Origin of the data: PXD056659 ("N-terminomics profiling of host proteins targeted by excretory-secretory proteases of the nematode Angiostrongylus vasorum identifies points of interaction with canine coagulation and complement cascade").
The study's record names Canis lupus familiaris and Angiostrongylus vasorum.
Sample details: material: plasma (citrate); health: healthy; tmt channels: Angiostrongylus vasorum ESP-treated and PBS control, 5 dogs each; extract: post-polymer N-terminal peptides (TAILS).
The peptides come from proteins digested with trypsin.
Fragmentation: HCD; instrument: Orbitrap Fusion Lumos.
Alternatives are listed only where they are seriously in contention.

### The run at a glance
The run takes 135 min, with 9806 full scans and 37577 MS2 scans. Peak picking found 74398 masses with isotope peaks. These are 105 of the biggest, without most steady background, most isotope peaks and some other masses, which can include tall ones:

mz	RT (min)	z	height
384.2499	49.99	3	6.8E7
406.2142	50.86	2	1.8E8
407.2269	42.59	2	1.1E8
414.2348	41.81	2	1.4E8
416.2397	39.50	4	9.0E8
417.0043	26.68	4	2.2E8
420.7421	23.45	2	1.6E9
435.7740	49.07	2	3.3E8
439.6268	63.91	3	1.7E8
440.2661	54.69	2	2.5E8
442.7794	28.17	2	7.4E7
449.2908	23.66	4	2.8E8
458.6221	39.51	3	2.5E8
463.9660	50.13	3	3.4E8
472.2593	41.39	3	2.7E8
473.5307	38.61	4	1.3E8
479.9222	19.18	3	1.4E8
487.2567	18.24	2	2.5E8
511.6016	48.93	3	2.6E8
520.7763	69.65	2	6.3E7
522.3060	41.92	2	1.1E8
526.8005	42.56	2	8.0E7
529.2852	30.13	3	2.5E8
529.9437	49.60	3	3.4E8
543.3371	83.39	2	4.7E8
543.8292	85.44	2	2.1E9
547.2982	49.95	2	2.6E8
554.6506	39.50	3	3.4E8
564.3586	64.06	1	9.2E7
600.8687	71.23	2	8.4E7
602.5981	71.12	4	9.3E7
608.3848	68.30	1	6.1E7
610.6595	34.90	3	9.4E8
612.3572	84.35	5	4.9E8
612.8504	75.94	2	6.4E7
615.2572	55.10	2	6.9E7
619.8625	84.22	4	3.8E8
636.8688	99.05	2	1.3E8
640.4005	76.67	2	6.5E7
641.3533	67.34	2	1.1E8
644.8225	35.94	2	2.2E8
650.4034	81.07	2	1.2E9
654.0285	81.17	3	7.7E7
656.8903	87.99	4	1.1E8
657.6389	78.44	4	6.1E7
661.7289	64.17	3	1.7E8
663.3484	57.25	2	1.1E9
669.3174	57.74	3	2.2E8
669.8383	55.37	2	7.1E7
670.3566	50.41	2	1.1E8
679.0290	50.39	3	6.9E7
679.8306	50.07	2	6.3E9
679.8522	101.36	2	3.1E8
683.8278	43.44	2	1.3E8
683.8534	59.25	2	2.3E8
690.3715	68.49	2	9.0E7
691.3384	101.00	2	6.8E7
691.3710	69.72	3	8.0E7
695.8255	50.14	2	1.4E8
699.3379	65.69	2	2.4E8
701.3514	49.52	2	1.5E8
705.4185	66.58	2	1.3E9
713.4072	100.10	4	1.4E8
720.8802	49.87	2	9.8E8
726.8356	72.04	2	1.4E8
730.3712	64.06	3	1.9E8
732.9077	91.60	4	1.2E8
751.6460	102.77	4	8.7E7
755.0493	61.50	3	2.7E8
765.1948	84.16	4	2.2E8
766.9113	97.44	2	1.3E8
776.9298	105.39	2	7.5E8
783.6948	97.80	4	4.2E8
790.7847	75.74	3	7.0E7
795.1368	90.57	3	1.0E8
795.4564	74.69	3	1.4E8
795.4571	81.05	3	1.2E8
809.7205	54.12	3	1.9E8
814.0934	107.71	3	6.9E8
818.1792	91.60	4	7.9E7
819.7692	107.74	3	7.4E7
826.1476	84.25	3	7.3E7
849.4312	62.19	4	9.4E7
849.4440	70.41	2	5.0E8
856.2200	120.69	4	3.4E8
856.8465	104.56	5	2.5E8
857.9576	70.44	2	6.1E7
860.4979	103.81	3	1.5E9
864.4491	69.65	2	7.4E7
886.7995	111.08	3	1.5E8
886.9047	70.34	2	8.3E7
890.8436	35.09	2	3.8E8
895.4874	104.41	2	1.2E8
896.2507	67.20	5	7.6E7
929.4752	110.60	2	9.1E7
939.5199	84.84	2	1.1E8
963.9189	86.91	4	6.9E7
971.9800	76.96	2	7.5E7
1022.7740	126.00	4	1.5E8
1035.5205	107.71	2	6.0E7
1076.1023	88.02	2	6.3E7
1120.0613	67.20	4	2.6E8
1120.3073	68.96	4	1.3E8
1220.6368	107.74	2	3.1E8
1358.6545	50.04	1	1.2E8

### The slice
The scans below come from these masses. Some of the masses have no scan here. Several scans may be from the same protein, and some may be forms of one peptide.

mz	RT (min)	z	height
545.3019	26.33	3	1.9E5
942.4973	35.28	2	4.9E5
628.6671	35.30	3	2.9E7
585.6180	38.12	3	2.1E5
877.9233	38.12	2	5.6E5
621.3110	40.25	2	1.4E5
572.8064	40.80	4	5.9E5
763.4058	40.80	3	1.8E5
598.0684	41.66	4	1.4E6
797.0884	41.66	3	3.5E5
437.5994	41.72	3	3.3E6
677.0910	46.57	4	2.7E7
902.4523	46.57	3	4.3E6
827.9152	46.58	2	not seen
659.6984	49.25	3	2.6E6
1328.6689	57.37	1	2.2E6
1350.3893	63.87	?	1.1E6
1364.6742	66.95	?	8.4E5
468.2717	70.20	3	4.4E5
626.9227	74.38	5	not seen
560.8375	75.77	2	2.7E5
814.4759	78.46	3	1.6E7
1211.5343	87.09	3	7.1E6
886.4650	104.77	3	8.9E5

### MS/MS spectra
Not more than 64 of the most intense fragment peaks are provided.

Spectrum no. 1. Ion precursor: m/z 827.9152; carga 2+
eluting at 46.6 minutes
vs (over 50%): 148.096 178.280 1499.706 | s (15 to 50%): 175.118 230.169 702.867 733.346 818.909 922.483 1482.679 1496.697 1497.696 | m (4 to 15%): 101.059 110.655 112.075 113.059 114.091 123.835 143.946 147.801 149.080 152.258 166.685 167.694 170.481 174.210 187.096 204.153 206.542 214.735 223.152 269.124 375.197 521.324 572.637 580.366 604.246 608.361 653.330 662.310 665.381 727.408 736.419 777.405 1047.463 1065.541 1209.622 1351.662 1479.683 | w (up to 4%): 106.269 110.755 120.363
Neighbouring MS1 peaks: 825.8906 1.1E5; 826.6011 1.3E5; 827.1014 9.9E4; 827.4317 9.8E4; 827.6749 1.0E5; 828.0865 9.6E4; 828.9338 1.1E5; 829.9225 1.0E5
Peak identities: 175.118 y1, 230.169 intact tag, 375.197 y3, 580.366 a3, 608.361 b3, 662.310 y6, 665.381 b4, 702.867 y12^2, 733.346 y7, 736.419 b5, 818.909 parent-H2O^2, 922.483 b7, 1047.463 y11, 1351.662 b12
Candidate: SYK(tmt)GAGEAGTEAER (99%)
Source protein: Fibrinogen alpha chain (FGA, A0A8I3NBI4, Canis lupus)

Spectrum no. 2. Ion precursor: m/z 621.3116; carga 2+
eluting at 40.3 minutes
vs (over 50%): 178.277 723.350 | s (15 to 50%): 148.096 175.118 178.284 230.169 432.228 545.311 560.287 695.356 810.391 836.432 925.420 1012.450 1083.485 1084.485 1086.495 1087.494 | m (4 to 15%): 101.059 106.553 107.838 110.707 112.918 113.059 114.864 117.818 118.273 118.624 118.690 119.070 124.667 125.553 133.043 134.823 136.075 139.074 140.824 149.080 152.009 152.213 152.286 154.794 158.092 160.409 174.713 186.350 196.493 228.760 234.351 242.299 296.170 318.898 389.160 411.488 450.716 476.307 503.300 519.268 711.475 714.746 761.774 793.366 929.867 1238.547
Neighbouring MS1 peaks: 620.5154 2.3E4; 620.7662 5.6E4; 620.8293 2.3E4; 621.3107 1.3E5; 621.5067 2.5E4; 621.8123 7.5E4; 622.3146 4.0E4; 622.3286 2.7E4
Peak identities: 133.043 imm(C(cam)), 136.075 imm(Y), 158.092 y1-NH3, 175.118 y1, 230.169 intact tag, 389.160 y3-NH3, 432.228 b2, 519.268 y4, 560.287 b3, 695.356 a4, 723.350 b4, 793.366 y6-NH3, 810.391 y6, 836.432 b5, 925.420 y7
Candidate: (tmt)-SDQYIC(cam)AR (99%)
Source protein: Beta-defensin 1 (DEFB1, Q30KV2, Canis lupus)

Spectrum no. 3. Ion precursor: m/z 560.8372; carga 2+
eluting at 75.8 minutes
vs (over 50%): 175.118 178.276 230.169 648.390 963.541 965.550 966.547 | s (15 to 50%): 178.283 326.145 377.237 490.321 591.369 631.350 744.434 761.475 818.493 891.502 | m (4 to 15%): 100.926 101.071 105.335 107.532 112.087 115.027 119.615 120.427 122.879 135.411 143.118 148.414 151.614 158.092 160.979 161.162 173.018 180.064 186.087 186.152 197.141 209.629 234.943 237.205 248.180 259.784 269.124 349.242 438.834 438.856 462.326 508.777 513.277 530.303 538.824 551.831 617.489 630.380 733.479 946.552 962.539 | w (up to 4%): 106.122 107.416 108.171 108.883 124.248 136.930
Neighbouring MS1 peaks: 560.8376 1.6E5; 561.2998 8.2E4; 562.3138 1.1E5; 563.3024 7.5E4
Peak identities: 101.071 imm(Q), 112.087 imm(R-NH3), 158.092 y1-NH3, 175.118 y1, 230.169 intact tag, 349.242 a1, 377.237 b1, 462.326 a2, 490.321 b2, 513.277 y5-NH3, 530.303 y5, 551.831 parent-H2O^2, 591.369 b3, 630.380 b4-H2O, 631.350 y6, 648.390 b4, 733.479 a5, 744.434 y7, 761.475 b5, 818.493 b6, 946.552 b7
Candidate: (tmt)-FLTGIGQR (99%)
Source protein: Beta-defensin 1 (DEFB1, Q30KV2, Canis lupus)

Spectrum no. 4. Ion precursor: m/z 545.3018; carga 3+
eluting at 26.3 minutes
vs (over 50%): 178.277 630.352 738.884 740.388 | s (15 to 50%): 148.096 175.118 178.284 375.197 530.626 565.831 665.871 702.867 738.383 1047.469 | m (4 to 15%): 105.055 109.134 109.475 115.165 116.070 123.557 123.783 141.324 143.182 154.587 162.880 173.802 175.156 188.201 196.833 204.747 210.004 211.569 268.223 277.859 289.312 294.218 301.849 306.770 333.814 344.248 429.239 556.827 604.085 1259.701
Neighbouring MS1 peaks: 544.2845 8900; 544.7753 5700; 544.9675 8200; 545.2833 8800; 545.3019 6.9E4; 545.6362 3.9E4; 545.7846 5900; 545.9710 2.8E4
Compared with scan 1, the neutral mass is about 20.93 Da lighter. The peaks in common include that scan's y1, y3 and y11.
Peak identities: 175.118 y1, 294.218 b1^2, 375.197 y3, 556.827 b8-H2O^2, 565.831 b8^2, 630.352 b9^2, 665.871 b10^2, 1047.469 y11, 1259.701 b9
Candidate: (tmt)-K(tmt)GAGEAGTEAER (50%); something unlisted (50%)
Source protein: Fibrinogen alpha chain (FGA, A0A8I3NBI4, Canis lupus), if the peptide is right

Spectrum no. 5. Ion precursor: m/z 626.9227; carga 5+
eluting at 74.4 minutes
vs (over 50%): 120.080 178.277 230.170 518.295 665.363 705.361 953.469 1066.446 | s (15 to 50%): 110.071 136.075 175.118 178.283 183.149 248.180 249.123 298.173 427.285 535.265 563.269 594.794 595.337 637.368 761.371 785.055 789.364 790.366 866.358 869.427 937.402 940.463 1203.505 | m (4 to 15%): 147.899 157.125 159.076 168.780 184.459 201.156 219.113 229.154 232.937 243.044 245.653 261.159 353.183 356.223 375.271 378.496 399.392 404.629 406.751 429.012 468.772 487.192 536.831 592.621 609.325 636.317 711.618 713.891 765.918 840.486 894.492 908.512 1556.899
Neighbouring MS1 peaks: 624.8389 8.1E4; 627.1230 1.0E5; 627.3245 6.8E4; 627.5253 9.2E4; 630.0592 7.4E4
Peak identities: 110.071 imm(H), 120.080 imm(F), 175.118 y1, 230.170 intact tag, 518.295 b2, 535.265 y4, 637.368 a3, 665.363 b3, 761.371 y17^3, 785.055 y18^3, 840.486 b10^2, 866.358 y7, 937.402 y8, 953.469 y14^2, 1066.446 y9, 1203.505 y10
Candidate: K(tmt)C(cam)FLAFTQPK(tmt)TFHEASEDC(cam)ISR (80%); (tmt)-KC(cam)FLAFTQPK(tmt)TFHEASEDC(cam)ISR (15%)
Source protein: C-type lectin domain family 3 member B (CLEC3B, A0A8C0N269, Canis lupus)

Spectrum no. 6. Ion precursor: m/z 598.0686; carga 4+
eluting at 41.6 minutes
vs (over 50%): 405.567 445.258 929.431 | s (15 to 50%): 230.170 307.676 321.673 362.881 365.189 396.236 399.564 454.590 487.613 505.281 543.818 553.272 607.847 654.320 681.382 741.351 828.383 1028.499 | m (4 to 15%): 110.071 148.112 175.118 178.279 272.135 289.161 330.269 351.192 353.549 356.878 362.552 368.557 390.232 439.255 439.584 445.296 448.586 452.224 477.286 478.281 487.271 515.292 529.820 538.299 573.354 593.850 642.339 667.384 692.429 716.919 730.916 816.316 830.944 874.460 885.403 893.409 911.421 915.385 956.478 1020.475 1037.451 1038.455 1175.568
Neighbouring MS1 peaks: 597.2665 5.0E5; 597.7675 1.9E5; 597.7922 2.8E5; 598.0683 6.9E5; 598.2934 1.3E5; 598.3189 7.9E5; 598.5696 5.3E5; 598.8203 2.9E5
Peak identities: 110.071 imm(H), 175.118 y1, 230.170 intact tag, 272.135 y2-NH3, 289.161 y2, 321.673 b4^2, 362.881 b6^3, 365.189 b5^2, 405.567 b7^3, 445.296 int SK(tmt), 452.224 y3, 454.590 b8^3, 477.286 a3, 487.271 b3-H2O, 487.613 b9^3, 505.281 b3, 543.818 b6^2, 553.272 y4, 573.354 int SK(tmt)Q, 607.847 b7^2, 642.339 b4, 654.320 y5, 681.382 b8^2, 730.916 b9^2, 741.351 y6, 828.383 y7, 830.944 y12^2, 874.460 y13^2, 911.421 y8-H2O, 929.431 y8, 1028.499 y9, 1175.568 y10
Candidate: (tmt)-TSSHSK(tmt)QFVTSSTTYNR (99%)
Source protein: Fibrinogen alpha chain (FGA, A0A8I3NBI4, Canis lupus)

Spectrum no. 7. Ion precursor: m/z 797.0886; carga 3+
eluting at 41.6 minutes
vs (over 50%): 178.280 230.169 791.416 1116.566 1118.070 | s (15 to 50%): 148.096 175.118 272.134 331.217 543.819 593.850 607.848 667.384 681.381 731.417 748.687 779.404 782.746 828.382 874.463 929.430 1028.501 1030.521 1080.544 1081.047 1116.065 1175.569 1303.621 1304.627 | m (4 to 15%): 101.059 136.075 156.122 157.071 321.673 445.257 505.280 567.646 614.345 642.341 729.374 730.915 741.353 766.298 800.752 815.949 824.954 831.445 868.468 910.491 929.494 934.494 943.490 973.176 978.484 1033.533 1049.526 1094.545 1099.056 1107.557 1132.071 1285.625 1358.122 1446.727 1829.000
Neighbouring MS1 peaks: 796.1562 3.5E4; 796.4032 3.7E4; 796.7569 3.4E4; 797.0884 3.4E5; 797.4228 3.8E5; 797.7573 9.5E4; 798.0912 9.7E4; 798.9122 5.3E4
Same neutral mass as scan 6, at another charge and at about the same time. Shared peaks include that scan's b9^2, y1, y6, y7, y8, y9, y10 and y13^2.
Peak identities: 136.075 imm(Y), 175.118 y1, 230.169 intact tag, 272.134 y2-NH3, 321.673 b4^2, 331.217 b1, 505.280 b3, 543.819 b6^2, 607.848 b7^2, 614.345 a4, 642.341 b4, 681.381 b8^2, 729.374 b5, 730.915 b9^2, 741.353 y6, 791.416 parent-NH3^3, 815.949 b11-H2O^2, 824.954 b11^2, 828.382 y7, 868.468 b12^2, 874.463 y13^2, 910.491 b13-NH3^2, 929.430 y8, 1028.501 y9, 1099.056 b16-H2O^2, 1175.569 y10, 1285.625 y11-H2O, 1303.621 y11, 1304.627 y11 M+1
Candidate: (tmt)-TSSHSK(tmt)QFVTSSTTYNR (99%)
Source protein: Fibrinogen alpha chain (FGA, A0A8I3NBI4, Canis lupus)

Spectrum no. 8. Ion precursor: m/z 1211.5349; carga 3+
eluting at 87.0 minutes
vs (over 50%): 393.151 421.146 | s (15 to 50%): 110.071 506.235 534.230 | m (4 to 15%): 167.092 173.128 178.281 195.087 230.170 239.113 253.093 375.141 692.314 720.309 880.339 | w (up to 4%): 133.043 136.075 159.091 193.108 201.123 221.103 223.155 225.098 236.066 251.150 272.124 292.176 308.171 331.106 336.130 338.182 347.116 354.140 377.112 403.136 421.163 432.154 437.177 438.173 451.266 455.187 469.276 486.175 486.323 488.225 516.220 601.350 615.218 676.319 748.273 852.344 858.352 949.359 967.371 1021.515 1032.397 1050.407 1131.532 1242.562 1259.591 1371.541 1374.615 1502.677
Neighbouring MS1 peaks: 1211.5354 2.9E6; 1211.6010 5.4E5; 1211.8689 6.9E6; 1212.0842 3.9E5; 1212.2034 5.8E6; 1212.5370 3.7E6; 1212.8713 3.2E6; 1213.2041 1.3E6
Peak identities: no assignments
Candidate: not identified

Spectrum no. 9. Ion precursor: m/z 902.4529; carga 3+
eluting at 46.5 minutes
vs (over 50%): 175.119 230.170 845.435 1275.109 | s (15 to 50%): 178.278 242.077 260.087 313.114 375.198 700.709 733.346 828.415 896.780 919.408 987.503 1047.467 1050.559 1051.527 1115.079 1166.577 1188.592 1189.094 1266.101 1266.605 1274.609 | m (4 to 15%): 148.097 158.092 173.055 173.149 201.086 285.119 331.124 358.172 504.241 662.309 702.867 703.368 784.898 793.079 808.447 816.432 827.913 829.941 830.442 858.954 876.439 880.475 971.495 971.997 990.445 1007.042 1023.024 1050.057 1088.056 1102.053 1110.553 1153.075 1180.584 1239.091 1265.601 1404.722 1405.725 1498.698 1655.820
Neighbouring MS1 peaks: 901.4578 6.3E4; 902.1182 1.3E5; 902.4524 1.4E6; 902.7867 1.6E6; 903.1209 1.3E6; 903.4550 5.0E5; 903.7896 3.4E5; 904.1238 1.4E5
Relative to scan 1, the neutral mass is about 1050.52 Da heavier. Shared peaks include that scan's y1, y3, y6, y7, y11 and y12^2.
Peak identities: 158.092 y1-NH3, 173.055 b2, 175.119 y1, 230.170 intact tag, 242.077 b3-H2O, 260.087 b3, 313.114 b4-H2O, 331.124 b4, 358.172 y3-NH3, 375.198 y3, 504.241 y4, 662.309 y6, 702.867 y12^2, 703.368 y12^2 M+1, 733.346 y7, 827.913 y14^2, 828.415 y14^2 M+1, 829.941 b11^2, 830.442 b11^2 M+1, 896.780 parent-NH3^3, 919.408 y9, 990.445 y10, 1047.467 y11, 1050.057 y16^2, 1050.559 y16^2 M+1, 1051.527 b8, 1404.722 y12, 1405.725 y12 M+1
Candidate: GDSAFESK(tmt)SYK(tmt)GAGEAGTEAER (99%)
Source protein: Fibrinogen alpha chain (FGA, A0A8I3NBI4, Canis lupus)

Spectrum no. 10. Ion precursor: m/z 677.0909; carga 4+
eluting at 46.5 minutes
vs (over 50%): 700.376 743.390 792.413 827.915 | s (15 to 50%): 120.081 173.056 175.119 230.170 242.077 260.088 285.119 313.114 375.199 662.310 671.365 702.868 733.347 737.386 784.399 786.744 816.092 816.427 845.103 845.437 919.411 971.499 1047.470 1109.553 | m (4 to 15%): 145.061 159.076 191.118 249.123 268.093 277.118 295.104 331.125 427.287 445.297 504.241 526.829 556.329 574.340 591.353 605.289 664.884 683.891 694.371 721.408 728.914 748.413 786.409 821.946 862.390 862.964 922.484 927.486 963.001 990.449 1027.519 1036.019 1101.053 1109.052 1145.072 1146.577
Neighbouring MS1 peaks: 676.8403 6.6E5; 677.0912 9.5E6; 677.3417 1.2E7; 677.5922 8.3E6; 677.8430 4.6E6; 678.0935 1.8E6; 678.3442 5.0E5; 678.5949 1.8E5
The same neutral mass as scan 9, at another charge and at about the same time. The peaks in common include that scan's y4, y6, y7, y9, y10, y11, y12^2 and y14^2.
Peak identities: 120.081 imm(F), 145.061 a2, 159.076 int SA, 173.056 b2, 175.119 y1, 230.170 intact tag, 242.077 b3-H2O, 249.123 int FE-CO, 260.088 b3, 277.118 int FE, 313.114 b4-H2O, 331.125 b4, 375.199 y3, 427.287 int SK(tmt)-H2O, 445.297 int SK(tmt), 504.241 y4, 556.329 int ESK(tmt)-H2O, 574.340 int ESK(tmt), 605.289 y5, 662.310 y6, 671.365 y15^3, 700.376 y16^3, 702.868 y12^2, 721.408 int FESK(tmt), 733.347 y7, 743.390 y17^3, 784.399 y13^2, 792.413 y18^3, 816.092 y19^3, 816.427 y19^3 M+1, 827.915 y14^2, 845.103 y20^3, 845.437 y20^3 M+1, 862.390 y8, 919.411 y9, 922.484 b14^2, 990.449 y10, 1047.470 y11
Candidate: GDSAFESK(tmt)SYK(tmt)GAGEAGTEAER (99%)
Source protein: Fibrinogen alpha chain (FGA, A0A8I3NBI4, Canis lupus)

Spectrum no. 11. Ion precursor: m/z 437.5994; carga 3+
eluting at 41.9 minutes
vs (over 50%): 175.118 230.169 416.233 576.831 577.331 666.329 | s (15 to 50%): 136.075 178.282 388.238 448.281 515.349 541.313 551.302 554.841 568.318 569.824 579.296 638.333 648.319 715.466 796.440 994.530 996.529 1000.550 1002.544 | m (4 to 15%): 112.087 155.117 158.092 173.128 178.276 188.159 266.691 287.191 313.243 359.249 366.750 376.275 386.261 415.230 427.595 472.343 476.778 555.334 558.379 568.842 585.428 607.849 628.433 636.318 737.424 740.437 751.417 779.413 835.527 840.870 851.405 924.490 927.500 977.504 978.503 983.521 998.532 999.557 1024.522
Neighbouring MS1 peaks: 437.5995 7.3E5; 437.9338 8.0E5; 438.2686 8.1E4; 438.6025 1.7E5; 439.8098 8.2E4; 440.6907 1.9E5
Peak identities: 112.087 imm(R-NH3), 136.075 imm(Y), 158.092 y1-NH3, 175.118 y1, 230.169 intact tag, 266.691 y2^2, 287.191 b1, 366.750 y4^2, 388.238 a2, 416.233 b2, 448.281 y5^2, 515.349 y2-NH3, 551.302 a3, 558.379 int SIK(tmt), 568.842 b6^2, 579.296 b3, 628.433 y3-NH3, 638.333 a4, 648.319 b4-H2O, 666.329 b4, 715.466 y4-NH3, 751.417 a5, 779.413 b5
Candidate: (tmt)-GEYSIK(tmt)R (95%)
Source protein: Fibrinogen alpha chain (FGA, A0A8I3NBI4, Canis lupus)

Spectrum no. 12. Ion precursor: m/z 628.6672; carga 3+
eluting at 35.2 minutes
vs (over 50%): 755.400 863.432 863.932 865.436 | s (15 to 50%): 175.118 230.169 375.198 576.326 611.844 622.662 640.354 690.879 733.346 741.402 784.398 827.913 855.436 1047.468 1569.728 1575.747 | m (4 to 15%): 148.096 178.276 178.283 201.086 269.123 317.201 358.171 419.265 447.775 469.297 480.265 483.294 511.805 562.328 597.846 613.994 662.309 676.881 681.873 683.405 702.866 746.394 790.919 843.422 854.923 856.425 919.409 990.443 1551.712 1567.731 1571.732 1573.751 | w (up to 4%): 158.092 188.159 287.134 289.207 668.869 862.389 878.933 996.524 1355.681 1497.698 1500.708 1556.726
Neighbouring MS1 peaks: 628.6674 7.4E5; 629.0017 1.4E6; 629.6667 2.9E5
Compared with scan 1, the neutral mass is about 229.16 Da heavier. Shared peaks include that scan's y1, y3, y6, y7, y11 and y12^2.
Peak identities: 158.092 y1-NH3, 175.118 y1, 201.086 int EA, 230.169 intact tag, 287.134 y2-NH3, 289.207 a1, 317.201 b1, 358.171 y3-NH3, 375.198 y3, 419.265 b3^2, 447.775 b4^2, 480.265 b2, 483.294 b5^2, 511.805 b6^2, 576.326 b7^2, 611.844 b8^2, 622.662 parent-H2O^3, 640.354 b9^2, 662.309 y6, 681.873 b10-H2O^2, 690.879 b10^2, 702.866 y12^2, 733.346 y7, 746.394 b11-H2O^2, 755.400 b11^2, 784.398 y13^2, 790.919 b12^2, 855.436 b13^2, 862.389 y8, 919.409 y9, 990.443 y10, 1047.468 y11
Candidate: (tmt)-SYK(tmt)GAGEAGTEAER (99%)
Source protein: Fibrinogen alpha chain (FGA, A0A8I3NBI4, Canis lupus)

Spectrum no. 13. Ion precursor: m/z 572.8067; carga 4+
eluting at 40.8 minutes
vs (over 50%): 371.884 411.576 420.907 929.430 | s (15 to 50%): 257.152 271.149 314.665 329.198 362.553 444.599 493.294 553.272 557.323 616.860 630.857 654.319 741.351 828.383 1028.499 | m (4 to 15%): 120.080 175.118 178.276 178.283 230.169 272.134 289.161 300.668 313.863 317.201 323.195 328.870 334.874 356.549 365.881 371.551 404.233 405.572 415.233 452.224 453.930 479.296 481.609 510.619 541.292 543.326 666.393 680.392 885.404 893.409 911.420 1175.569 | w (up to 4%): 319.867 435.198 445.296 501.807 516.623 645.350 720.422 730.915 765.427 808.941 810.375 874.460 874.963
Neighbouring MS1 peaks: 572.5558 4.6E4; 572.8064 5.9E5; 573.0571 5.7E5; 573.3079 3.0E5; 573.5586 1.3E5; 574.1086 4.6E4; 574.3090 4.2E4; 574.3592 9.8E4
Compared with scan 7, the neutral mass is about 101.05 Da lighter. The peaks in common include that scan's y1, y6, y7, y8, y9, y10 and y13^2. Shifted by that mass, divided by the ion's charge: scan 7's b3 to 404.233 (b2 here), b4 to 541.292 (b3 here), b4^2 to 271.149 (b3^2 here), b6^2 to 493.294 (b5^2 here), b7^2 to 557.323 (b6^2 here).
Peak identities: 120.080 imm(F), 175.118 y1, 230.169 intact tag, 271.149 b3^2, 272.134 y2-NH3, 289.161 y2, 314.665 b4^2, 317.201 b1, 329.198 b5^3, 371.884 b6^3, 404.233 b2, 420.907 b7^3, 435.198 y3-NH3, 445.296 int SK(tmt), 452.224 y3, 453.930 b8^3, 493.294 b5^2, 516.623 b10^3, 541.292 b3, 553.272 y4, 557.323 b6^2, 630.857 b7^2, 654.319 y5, 680.392 b8^2, 720.422 int SK(tmt)QF, 730.915 b9^2, 741.351 y6, 765.427 b10-H2O^2, 808.941 b11-H2O^2, 810.375 y7-H2O, 828.383 y7, 874.460 y13^2, 874.963 y13^2 M+1, 911.420 y8-H2O, 929.430 y8, 1028.499 y9, 1175.569 y10
Candidate: (tmt)-SSHSK(tmt)QFVTSSTTYNR (99%)
Source protein: Fibrinogen alpha chain (FGA, A0A8I3NBI4, Canis lupus)

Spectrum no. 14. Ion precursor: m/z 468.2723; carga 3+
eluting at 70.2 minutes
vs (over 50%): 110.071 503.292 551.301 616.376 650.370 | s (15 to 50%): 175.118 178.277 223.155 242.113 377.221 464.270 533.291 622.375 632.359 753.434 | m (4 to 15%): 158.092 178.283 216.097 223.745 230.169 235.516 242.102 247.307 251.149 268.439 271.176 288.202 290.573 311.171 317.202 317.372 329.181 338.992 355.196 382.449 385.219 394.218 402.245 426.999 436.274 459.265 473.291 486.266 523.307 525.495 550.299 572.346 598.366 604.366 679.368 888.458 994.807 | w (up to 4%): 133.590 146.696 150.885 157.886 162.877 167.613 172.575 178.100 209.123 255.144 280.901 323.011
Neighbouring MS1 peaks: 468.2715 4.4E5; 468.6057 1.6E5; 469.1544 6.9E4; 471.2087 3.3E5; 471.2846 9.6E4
Peak identities: 110.071 imm(H), 158.092 y1-NH3, 175.118 y1, 216.097 int TN, 223.155 int HI-CO, 230.169 intact tag, 251.149 int HI, 271.176 y2-NH3, 288.202 y2, 311.171 int ITN-H2O, 317.202 b1, 329.181 int ITN, 377.221 y6^2, 385.219 y3-NH3, 394.218 b5^2, 402.245 y3, 436.274 a2, 464.270 b2, 486.266 y4-NH3, 503.292 y4, 523.307 a3, 533.291 b3-H2O, 551.301 b3, 598.366 y5-H2O, 616.376 y5, 622.375 a4, 632.359 b4-H2O, 650.370 b4, 753.434 y6
Candidate: (tmt)-SFSVHITNLR (99%)
Source protein: Polymeric immunoglobulin receptor (PIGR, A0A8C0NZ07, Canis lupus)

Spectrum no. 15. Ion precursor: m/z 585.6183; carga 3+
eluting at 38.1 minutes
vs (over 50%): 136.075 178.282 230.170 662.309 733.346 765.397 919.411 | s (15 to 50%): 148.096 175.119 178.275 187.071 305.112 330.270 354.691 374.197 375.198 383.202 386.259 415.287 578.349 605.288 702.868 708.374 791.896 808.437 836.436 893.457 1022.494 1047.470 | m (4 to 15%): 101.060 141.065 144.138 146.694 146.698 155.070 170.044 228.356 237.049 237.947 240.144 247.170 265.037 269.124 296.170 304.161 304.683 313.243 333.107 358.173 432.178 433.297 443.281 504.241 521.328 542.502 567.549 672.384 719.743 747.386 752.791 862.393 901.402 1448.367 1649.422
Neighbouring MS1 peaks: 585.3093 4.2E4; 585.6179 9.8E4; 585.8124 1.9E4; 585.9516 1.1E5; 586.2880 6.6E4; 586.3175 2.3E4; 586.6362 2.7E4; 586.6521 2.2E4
Compared with scan 1, the neutral mass is about 100.02 Da heavier. The peaks in common include scan 1's y1, y3, y6, y7 and y11. Shifted by that mass: that scan's b3 to 708.374, b4 to 765.397, b5 to 836.436, b7 to 1022.494.
Peak identities: 136.075 imm(Y), 175.119 y1, 187.071 int GE, 230.170 intact tag, 304.161 y2, 354.691 b3^2, 358.173 y3-NH3, 374.197 b4-H2O^2, 375.198 y3, 383.202 b4^2, 504.241 y4, 605.288 y5, 662.309 y6, 708.374 b3, 733.346 y7, 747.386 b4-H2O, 765.397 b4, 808.437 a5, 836.436 b5, 862.393 y8, 893.457 b6, 901.402 y9-H2O, 919.411 y9, 1022.494 b7, 1047.470 y11
Candidate: (tmt)-SYK(succ)GAGEAGTEAER (90%)
Source protein: Fibrinogen alpha chain (FGA, A0A8I3NBI4, Canis lupus)

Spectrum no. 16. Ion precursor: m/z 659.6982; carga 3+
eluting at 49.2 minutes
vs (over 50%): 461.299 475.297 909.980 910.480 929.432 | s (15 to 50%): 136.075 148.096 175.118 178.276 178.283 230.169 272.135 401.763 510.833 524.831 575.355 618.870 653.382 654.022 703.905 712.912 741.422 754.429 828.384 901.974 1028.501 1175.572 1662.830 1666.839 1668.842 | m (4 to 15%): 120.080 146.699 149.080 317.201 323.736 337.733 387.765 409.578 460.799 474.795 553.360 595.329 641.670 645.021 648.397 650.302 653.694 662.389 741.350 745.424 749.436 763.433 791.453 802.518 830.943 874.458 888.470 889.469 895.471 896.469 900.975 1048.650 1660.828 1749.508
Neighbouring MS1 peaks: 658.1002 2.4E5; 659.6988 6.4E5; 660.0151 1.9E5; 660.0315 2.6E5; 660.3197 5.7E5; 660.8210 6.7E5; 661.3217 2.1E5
Compared with scan 13, this peptide measures about 311.12 Da lighter. Recurring here: scan 13's b1, y1, y6, y7, y8, y9 and y10. Shifted by that mass, divided by the ion's charge: scan 13's b5^2 to 337.733 (b2^2 here), b6^2 to 401.763 (b3^2 here), b7^2 to 475.297 (b4^2 here), b8^2 to 524.831 (b5^2 here), b9^2 to 575.355 (b6^2 here).
Peak identities: 120.080 imm(F), 136.075 imm(Y), 175.118 y1, 230.169 intact tag, 272.135 y2-NH3, 317.201 b1, 337.733 b2^2, 401.763 b3^2, 475.297 b4^2, 524.831 b5^2, 575.355 b6^2, 618.870 b7^2, 653.382 b8-H2O^2, 653.694 parent-H2O^3, 654.022 parent-NH3^3, 662.389 b8^2, 703.905 b9-H2O^2, 712.912 b9^2, 741.350 y6, 754.429 b10-H2O^2, 763.433 b10^2, 802.518 b3, 828.384 y7, 830.943 y12^2, 929.432 y8, 1028.501 y9, 1048.650 b5, 1175.572 y10
Candidate: (tmt)-SK(tmt)QFVTSSTTYNR (99%)
Source protein: Fibrinogen alpha chain (FGA, A0A8I3NBI4, Canis lupus)

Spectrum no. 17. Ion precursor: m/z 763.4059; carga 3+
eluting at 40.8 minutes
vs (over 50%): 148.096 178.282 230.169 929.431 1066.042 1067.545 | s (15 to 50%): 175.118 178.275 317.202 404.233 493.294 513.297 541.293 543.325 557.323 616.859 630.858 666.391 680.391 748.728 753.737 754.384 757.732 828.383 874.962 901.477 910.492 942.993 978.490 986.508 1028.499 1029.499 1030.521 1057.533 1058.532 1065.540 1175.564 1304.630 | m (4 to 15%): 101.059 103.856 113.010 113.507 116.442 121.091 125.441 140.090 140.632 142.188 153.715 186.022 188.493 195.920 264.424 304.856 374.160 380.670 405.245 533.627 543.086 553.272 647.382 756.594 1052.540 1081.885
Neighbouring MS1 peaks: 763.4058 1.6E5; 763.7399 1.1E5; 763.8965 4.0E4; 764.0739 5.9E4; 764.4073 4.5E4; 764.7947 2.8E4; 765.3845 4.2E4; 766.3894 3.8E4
The same neutral mass as scan 13, in a different charge state and at about the same time. Recurring here: that scan's b7^2, b8^2, y1, y4, y7, y8, y9 and y10.
Peak identities: 175.118 y1, 230.169 intact tag, 317.202 b1, 404.233 b2, 493.294 b5^2, 513.297 a3, 541.293 b3, 553.272 y4, 557.323 b6^2, 630.858 b7^2, 680.391 b8^2, 757.732 parent-NH3^3, 828.383 y7, 929.431 y8, 942.993 y14^2, 986.508 y15^2, 1028.499 y9, 1029.499 y9 M+1, 1175.564 y10
Candidate: (tmt)-SSHSK(tmt)QFVTSSTTYNR (99%)
Source protein: Fibrinogen alpha chain (FGA, A0A8I3NBI4, Canis lupus)

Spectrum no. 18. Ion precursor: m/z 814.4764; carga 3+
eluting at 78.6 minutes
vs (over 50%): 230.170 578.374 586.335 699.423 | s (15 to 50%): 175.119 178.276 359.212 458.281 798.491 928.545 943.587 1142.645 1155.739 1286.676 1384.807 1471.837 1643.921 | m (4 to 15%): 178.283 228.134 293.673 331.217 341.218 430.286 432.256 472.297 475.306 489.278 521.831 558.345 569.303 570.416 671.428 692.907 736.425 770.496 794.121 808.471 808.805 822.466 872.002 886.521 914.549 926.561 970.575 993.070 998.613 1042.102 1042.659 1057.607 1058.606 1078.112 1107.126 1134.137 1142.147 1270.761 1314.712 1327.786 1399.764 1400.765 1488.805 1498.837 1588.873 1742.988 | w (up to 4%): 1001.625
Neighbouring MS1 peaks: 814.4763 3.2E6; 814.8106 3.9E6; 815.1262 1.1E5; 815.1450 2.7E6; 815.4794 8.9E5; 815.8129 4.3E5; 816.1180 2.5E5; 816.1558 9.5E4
Peak identities: 175.119 y1, 228.134 int QV, 230.170 intact tag, 341.218 int LQV, 430.286 a2, 458.281 b2, 558.345 a3, 569.303 b3-NH3, 570.416 int VLK(tmt), 578.374 b6^2, 586.335 b3, 770.496 a5, 798.491 b5, 808.471 parent-H2O^3, 808.805 parent-NH3^3, 822.466 y12^2, 928.545 y14^2, 1134.137 b16^2, 1155.739 b6, 1286.676 y11, 1643.921 y12
Candidate: (tmt)-DLQVLK(tmt)PEPNLLYGDLR (35%); (tmt)-DLQLVK(tmt)PEPNLLYGDLR (10%); something unlisted (55%)
Source protein: Polymeric immunoglobulin receptor (PIGR, A0A8C0NZ07, Canis lupus), if the peptide is right

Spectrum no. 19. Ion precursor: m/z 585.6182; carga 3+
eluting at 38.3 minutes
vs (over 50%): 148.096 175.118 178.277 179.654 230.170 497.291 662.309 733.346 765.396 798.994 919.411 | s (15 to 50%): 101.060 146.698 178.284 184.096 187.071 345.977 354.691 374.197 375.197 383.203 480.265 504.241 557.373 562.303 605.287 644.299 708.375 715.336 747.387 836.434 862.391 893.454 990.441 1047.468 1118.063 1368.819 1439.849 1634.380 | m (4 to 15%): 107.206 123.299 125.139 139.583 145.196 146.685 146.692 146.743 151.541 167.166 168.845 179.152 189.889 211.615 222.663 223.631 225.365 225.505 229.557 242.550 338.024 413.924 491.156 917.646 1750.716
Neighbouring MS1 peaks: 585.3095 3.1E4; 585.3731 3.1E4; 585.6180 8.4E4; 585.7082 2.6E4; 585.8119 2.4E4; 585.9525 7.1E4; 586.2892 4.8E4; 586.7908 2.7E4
Same precursor as scan 15 and at about the same time. Recurring here: that scan's y3, y4, y5, y6, y7, y8, y9 and y11.
Peak identities: 175.118 y1, 187.071 int GE, 230.170 intact tag, 354.691 b3^2, 374.197 b4-H2O^2, 375.197 y3, 383.203 b4^2, 480.265 b2, 504.241 y4, 605.287 y5, 644.299 y6-H2O, 662.309 y6, 708.375 b3, 715.336 y7-H2O, 733.346 y7, 747.387 b4-H2O, 765.396 b4, 836.434 b5, 862.391 y8, 893.454 b6, 919.411 y9, 990.441 y10, 1047.468 y11
Candidate: (tmt)-SYK(succ)GAGEAGTEAER (90%)
Source protein: Fibrinogen alpha chain (FGA, A0A8I3NBI4, Canis lupus)

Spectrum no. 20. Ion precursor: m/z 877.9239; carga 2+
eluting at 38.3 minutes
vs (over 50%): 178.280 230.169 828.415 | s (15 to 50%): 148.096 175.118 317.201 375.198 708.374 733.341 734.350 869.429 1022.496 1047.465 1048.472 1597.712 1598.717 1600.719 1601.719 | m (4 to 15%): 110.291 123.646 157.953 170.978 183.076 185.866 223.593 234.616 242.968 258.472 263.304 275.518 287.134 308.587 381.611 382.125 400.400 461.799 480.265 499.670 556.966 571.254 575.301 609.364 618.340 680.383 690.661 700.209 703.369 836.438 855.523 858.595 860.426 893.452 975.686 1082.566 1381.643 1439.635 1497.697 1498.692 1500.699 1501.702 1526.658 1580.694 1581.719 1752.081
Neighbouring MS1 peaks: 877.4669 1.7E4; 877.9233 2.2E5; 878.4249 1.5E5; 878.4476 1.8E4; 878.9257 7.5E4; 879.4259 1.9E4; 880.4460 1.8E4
Same neutral mass as scan 15, in a different charge state and at about the same time. The peaks in common include scan 15's b3, b5, b6, b7, y1, y3, y7 and y11.
Peak identities: 175.118 y1, 230.169 intact tag, 287.134 y2-NH3, 317.201 b1, 375.198 y3, 480.265 b2, 680.383 a3, 708.374 b3, 733.341 y7, 836.438 b5, 893.452 b6, 1022.496 b7, 1047.465 y11
Candidate: (tmt)-SYK(succ)GAGEAGTEAER (90%)
Source protein: Fibrinogen alpha chain (FGA, A0A8I3NBI4, Canis lupus)

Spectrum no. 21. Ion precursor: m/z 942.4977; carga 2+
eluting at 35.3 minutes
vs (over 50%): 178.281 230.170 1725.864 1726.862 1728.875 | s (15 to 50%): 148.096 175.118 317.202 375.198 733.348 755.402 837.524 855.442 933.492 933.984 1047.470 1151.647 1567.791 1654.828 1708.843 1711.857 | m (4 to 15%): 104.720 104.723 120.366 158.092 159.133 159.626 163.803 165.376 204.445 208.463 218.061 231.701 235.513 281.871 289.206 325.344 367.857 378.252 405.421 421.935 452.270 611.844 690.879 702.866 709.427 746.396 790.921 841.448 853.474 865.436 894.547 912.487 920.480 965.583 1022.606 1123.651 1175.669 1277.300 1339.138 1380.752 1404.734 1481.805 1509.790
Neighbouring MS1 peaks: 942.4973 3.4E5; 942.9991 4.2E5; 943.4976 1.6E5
Same neutral mass as scan 12, at another charge and at about the same time. The peaks in common include scan 12's b11^2, b12^2, b13^2, y1, y3, y7, y11 and y12^2.
Peak identities: 158.092 y1-NH3, 175.118 y1, 230.170 intact tag, 289.206 a1, 317.202 b1, 375.198 y3, 452.270 a2, 611.844 b8^2, 690.879 b10^2, 702.866 y12^2, 733.348 y7, 746.396 b11-H2O^2, 755.402 b11^2, 790.921 b12^2, 837.524 b3, 855.442 b13^2, 894.547 b4, 933.492 parent-H2O^2, 933.984 parent-NH3^2, 965.583 b5, 1022.606 b6, 1047.470 y11, 1123.651 a7, 1151.647 b7, 1380.752 b10, 1404.734 y12, 1481.805 a11, 1509.790 b11, 1567.791 y13
Candidate: (tmt)-SYK(tmt)GAGEAGTEAER (99%)
Source protein: Fibrinogen alpha chain (FGA, A0A8I3NBI4, Canis lupus)

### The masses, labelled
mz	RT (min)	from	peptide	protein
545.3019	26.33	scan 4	(tmt)-K(tmt)GAGEAGTEAER (uncertain)	FGA, if the peptide is right
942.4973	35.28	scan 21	(tmt)-SYK(tmt)GAGEAGTEAER	FGA
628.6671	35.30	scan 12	(tmt)-SYK(tmt)GAGEAGTEAER	FGA
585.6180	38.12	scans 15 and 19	(tmt)-SYK(succ)GAGEAGTEAER	FGA
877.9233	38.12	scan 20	(tmt)-SYK(succ)GAGEAGTEAER	FGA
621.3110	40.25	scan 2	(tmt)-SDQYIC(cam)AR	DEFB1
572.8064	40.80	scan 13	(tmt)-SSHSK(tmt)QFVTSSTTYNR	FGA
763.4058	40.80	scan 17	(tmt)-SSHSK(tmt)QFVTSSTTYNR	FGA
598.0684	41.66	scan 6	(tmt)-TSSHSK(tmt)QFVTSSTTYNR	FGA
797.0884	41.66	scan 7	(tmt)-TSSHSK(tmt)QFVTSSTTYNR	FGA
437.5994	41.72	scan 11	(tmt)-GEYSIK(tmt)R	FGA
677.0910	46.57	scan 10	GDSAFESK(tmt)SYK(tmt)GAGEAGTEAER	FGA
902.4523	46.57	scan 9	GDSAFESK(tmt)SYK(tmt)GAGEAGTEAER	FGA
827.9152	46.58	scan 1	SYK(tmt)GAGEAGTEAER	FGA
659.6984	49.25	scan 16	(tmt)-SK(tmt)QFVTSSTTYNR	FGA
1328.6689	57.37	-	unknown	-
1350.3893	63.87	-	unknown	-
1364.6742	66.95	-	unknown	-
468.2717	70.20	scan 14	(tmt)-SFSVHITNLR	PIGR
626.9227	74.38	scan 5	K(tmt)C(cam)FLAFTQPK(tmt)TFHEASEDC(cam)ISR (site uncertain)	CLEC3B
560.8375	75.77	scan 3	(tmt)-FLTGIGQR	DEFB1
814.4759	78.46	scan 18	(tmt)-DLQVLK(tmt)PEPNLLYGDLR (only a guess)	PIGR, if the peptide is right
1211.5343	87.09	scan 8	unknown	-
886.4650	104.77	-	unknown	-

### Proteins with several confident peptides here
- Scans 1, 6, 7, 9, 10, 11, 12, 13, 15, 16, 17, 19, 20 and 21: 6 peptides of Fibrinogen alpha chain (FGA, A0A8I3NBI4, Canis lupus). These scans cover residues 613-651 and 656-662 of its 907 residues. Scan 4 may belong here too.
- Scans 2 and 3: 2 peptides of Beta-defensin 1 (DEFB1, Q30KV2, Canis lupus). These scans cover residues 24-39 of its 69 residues.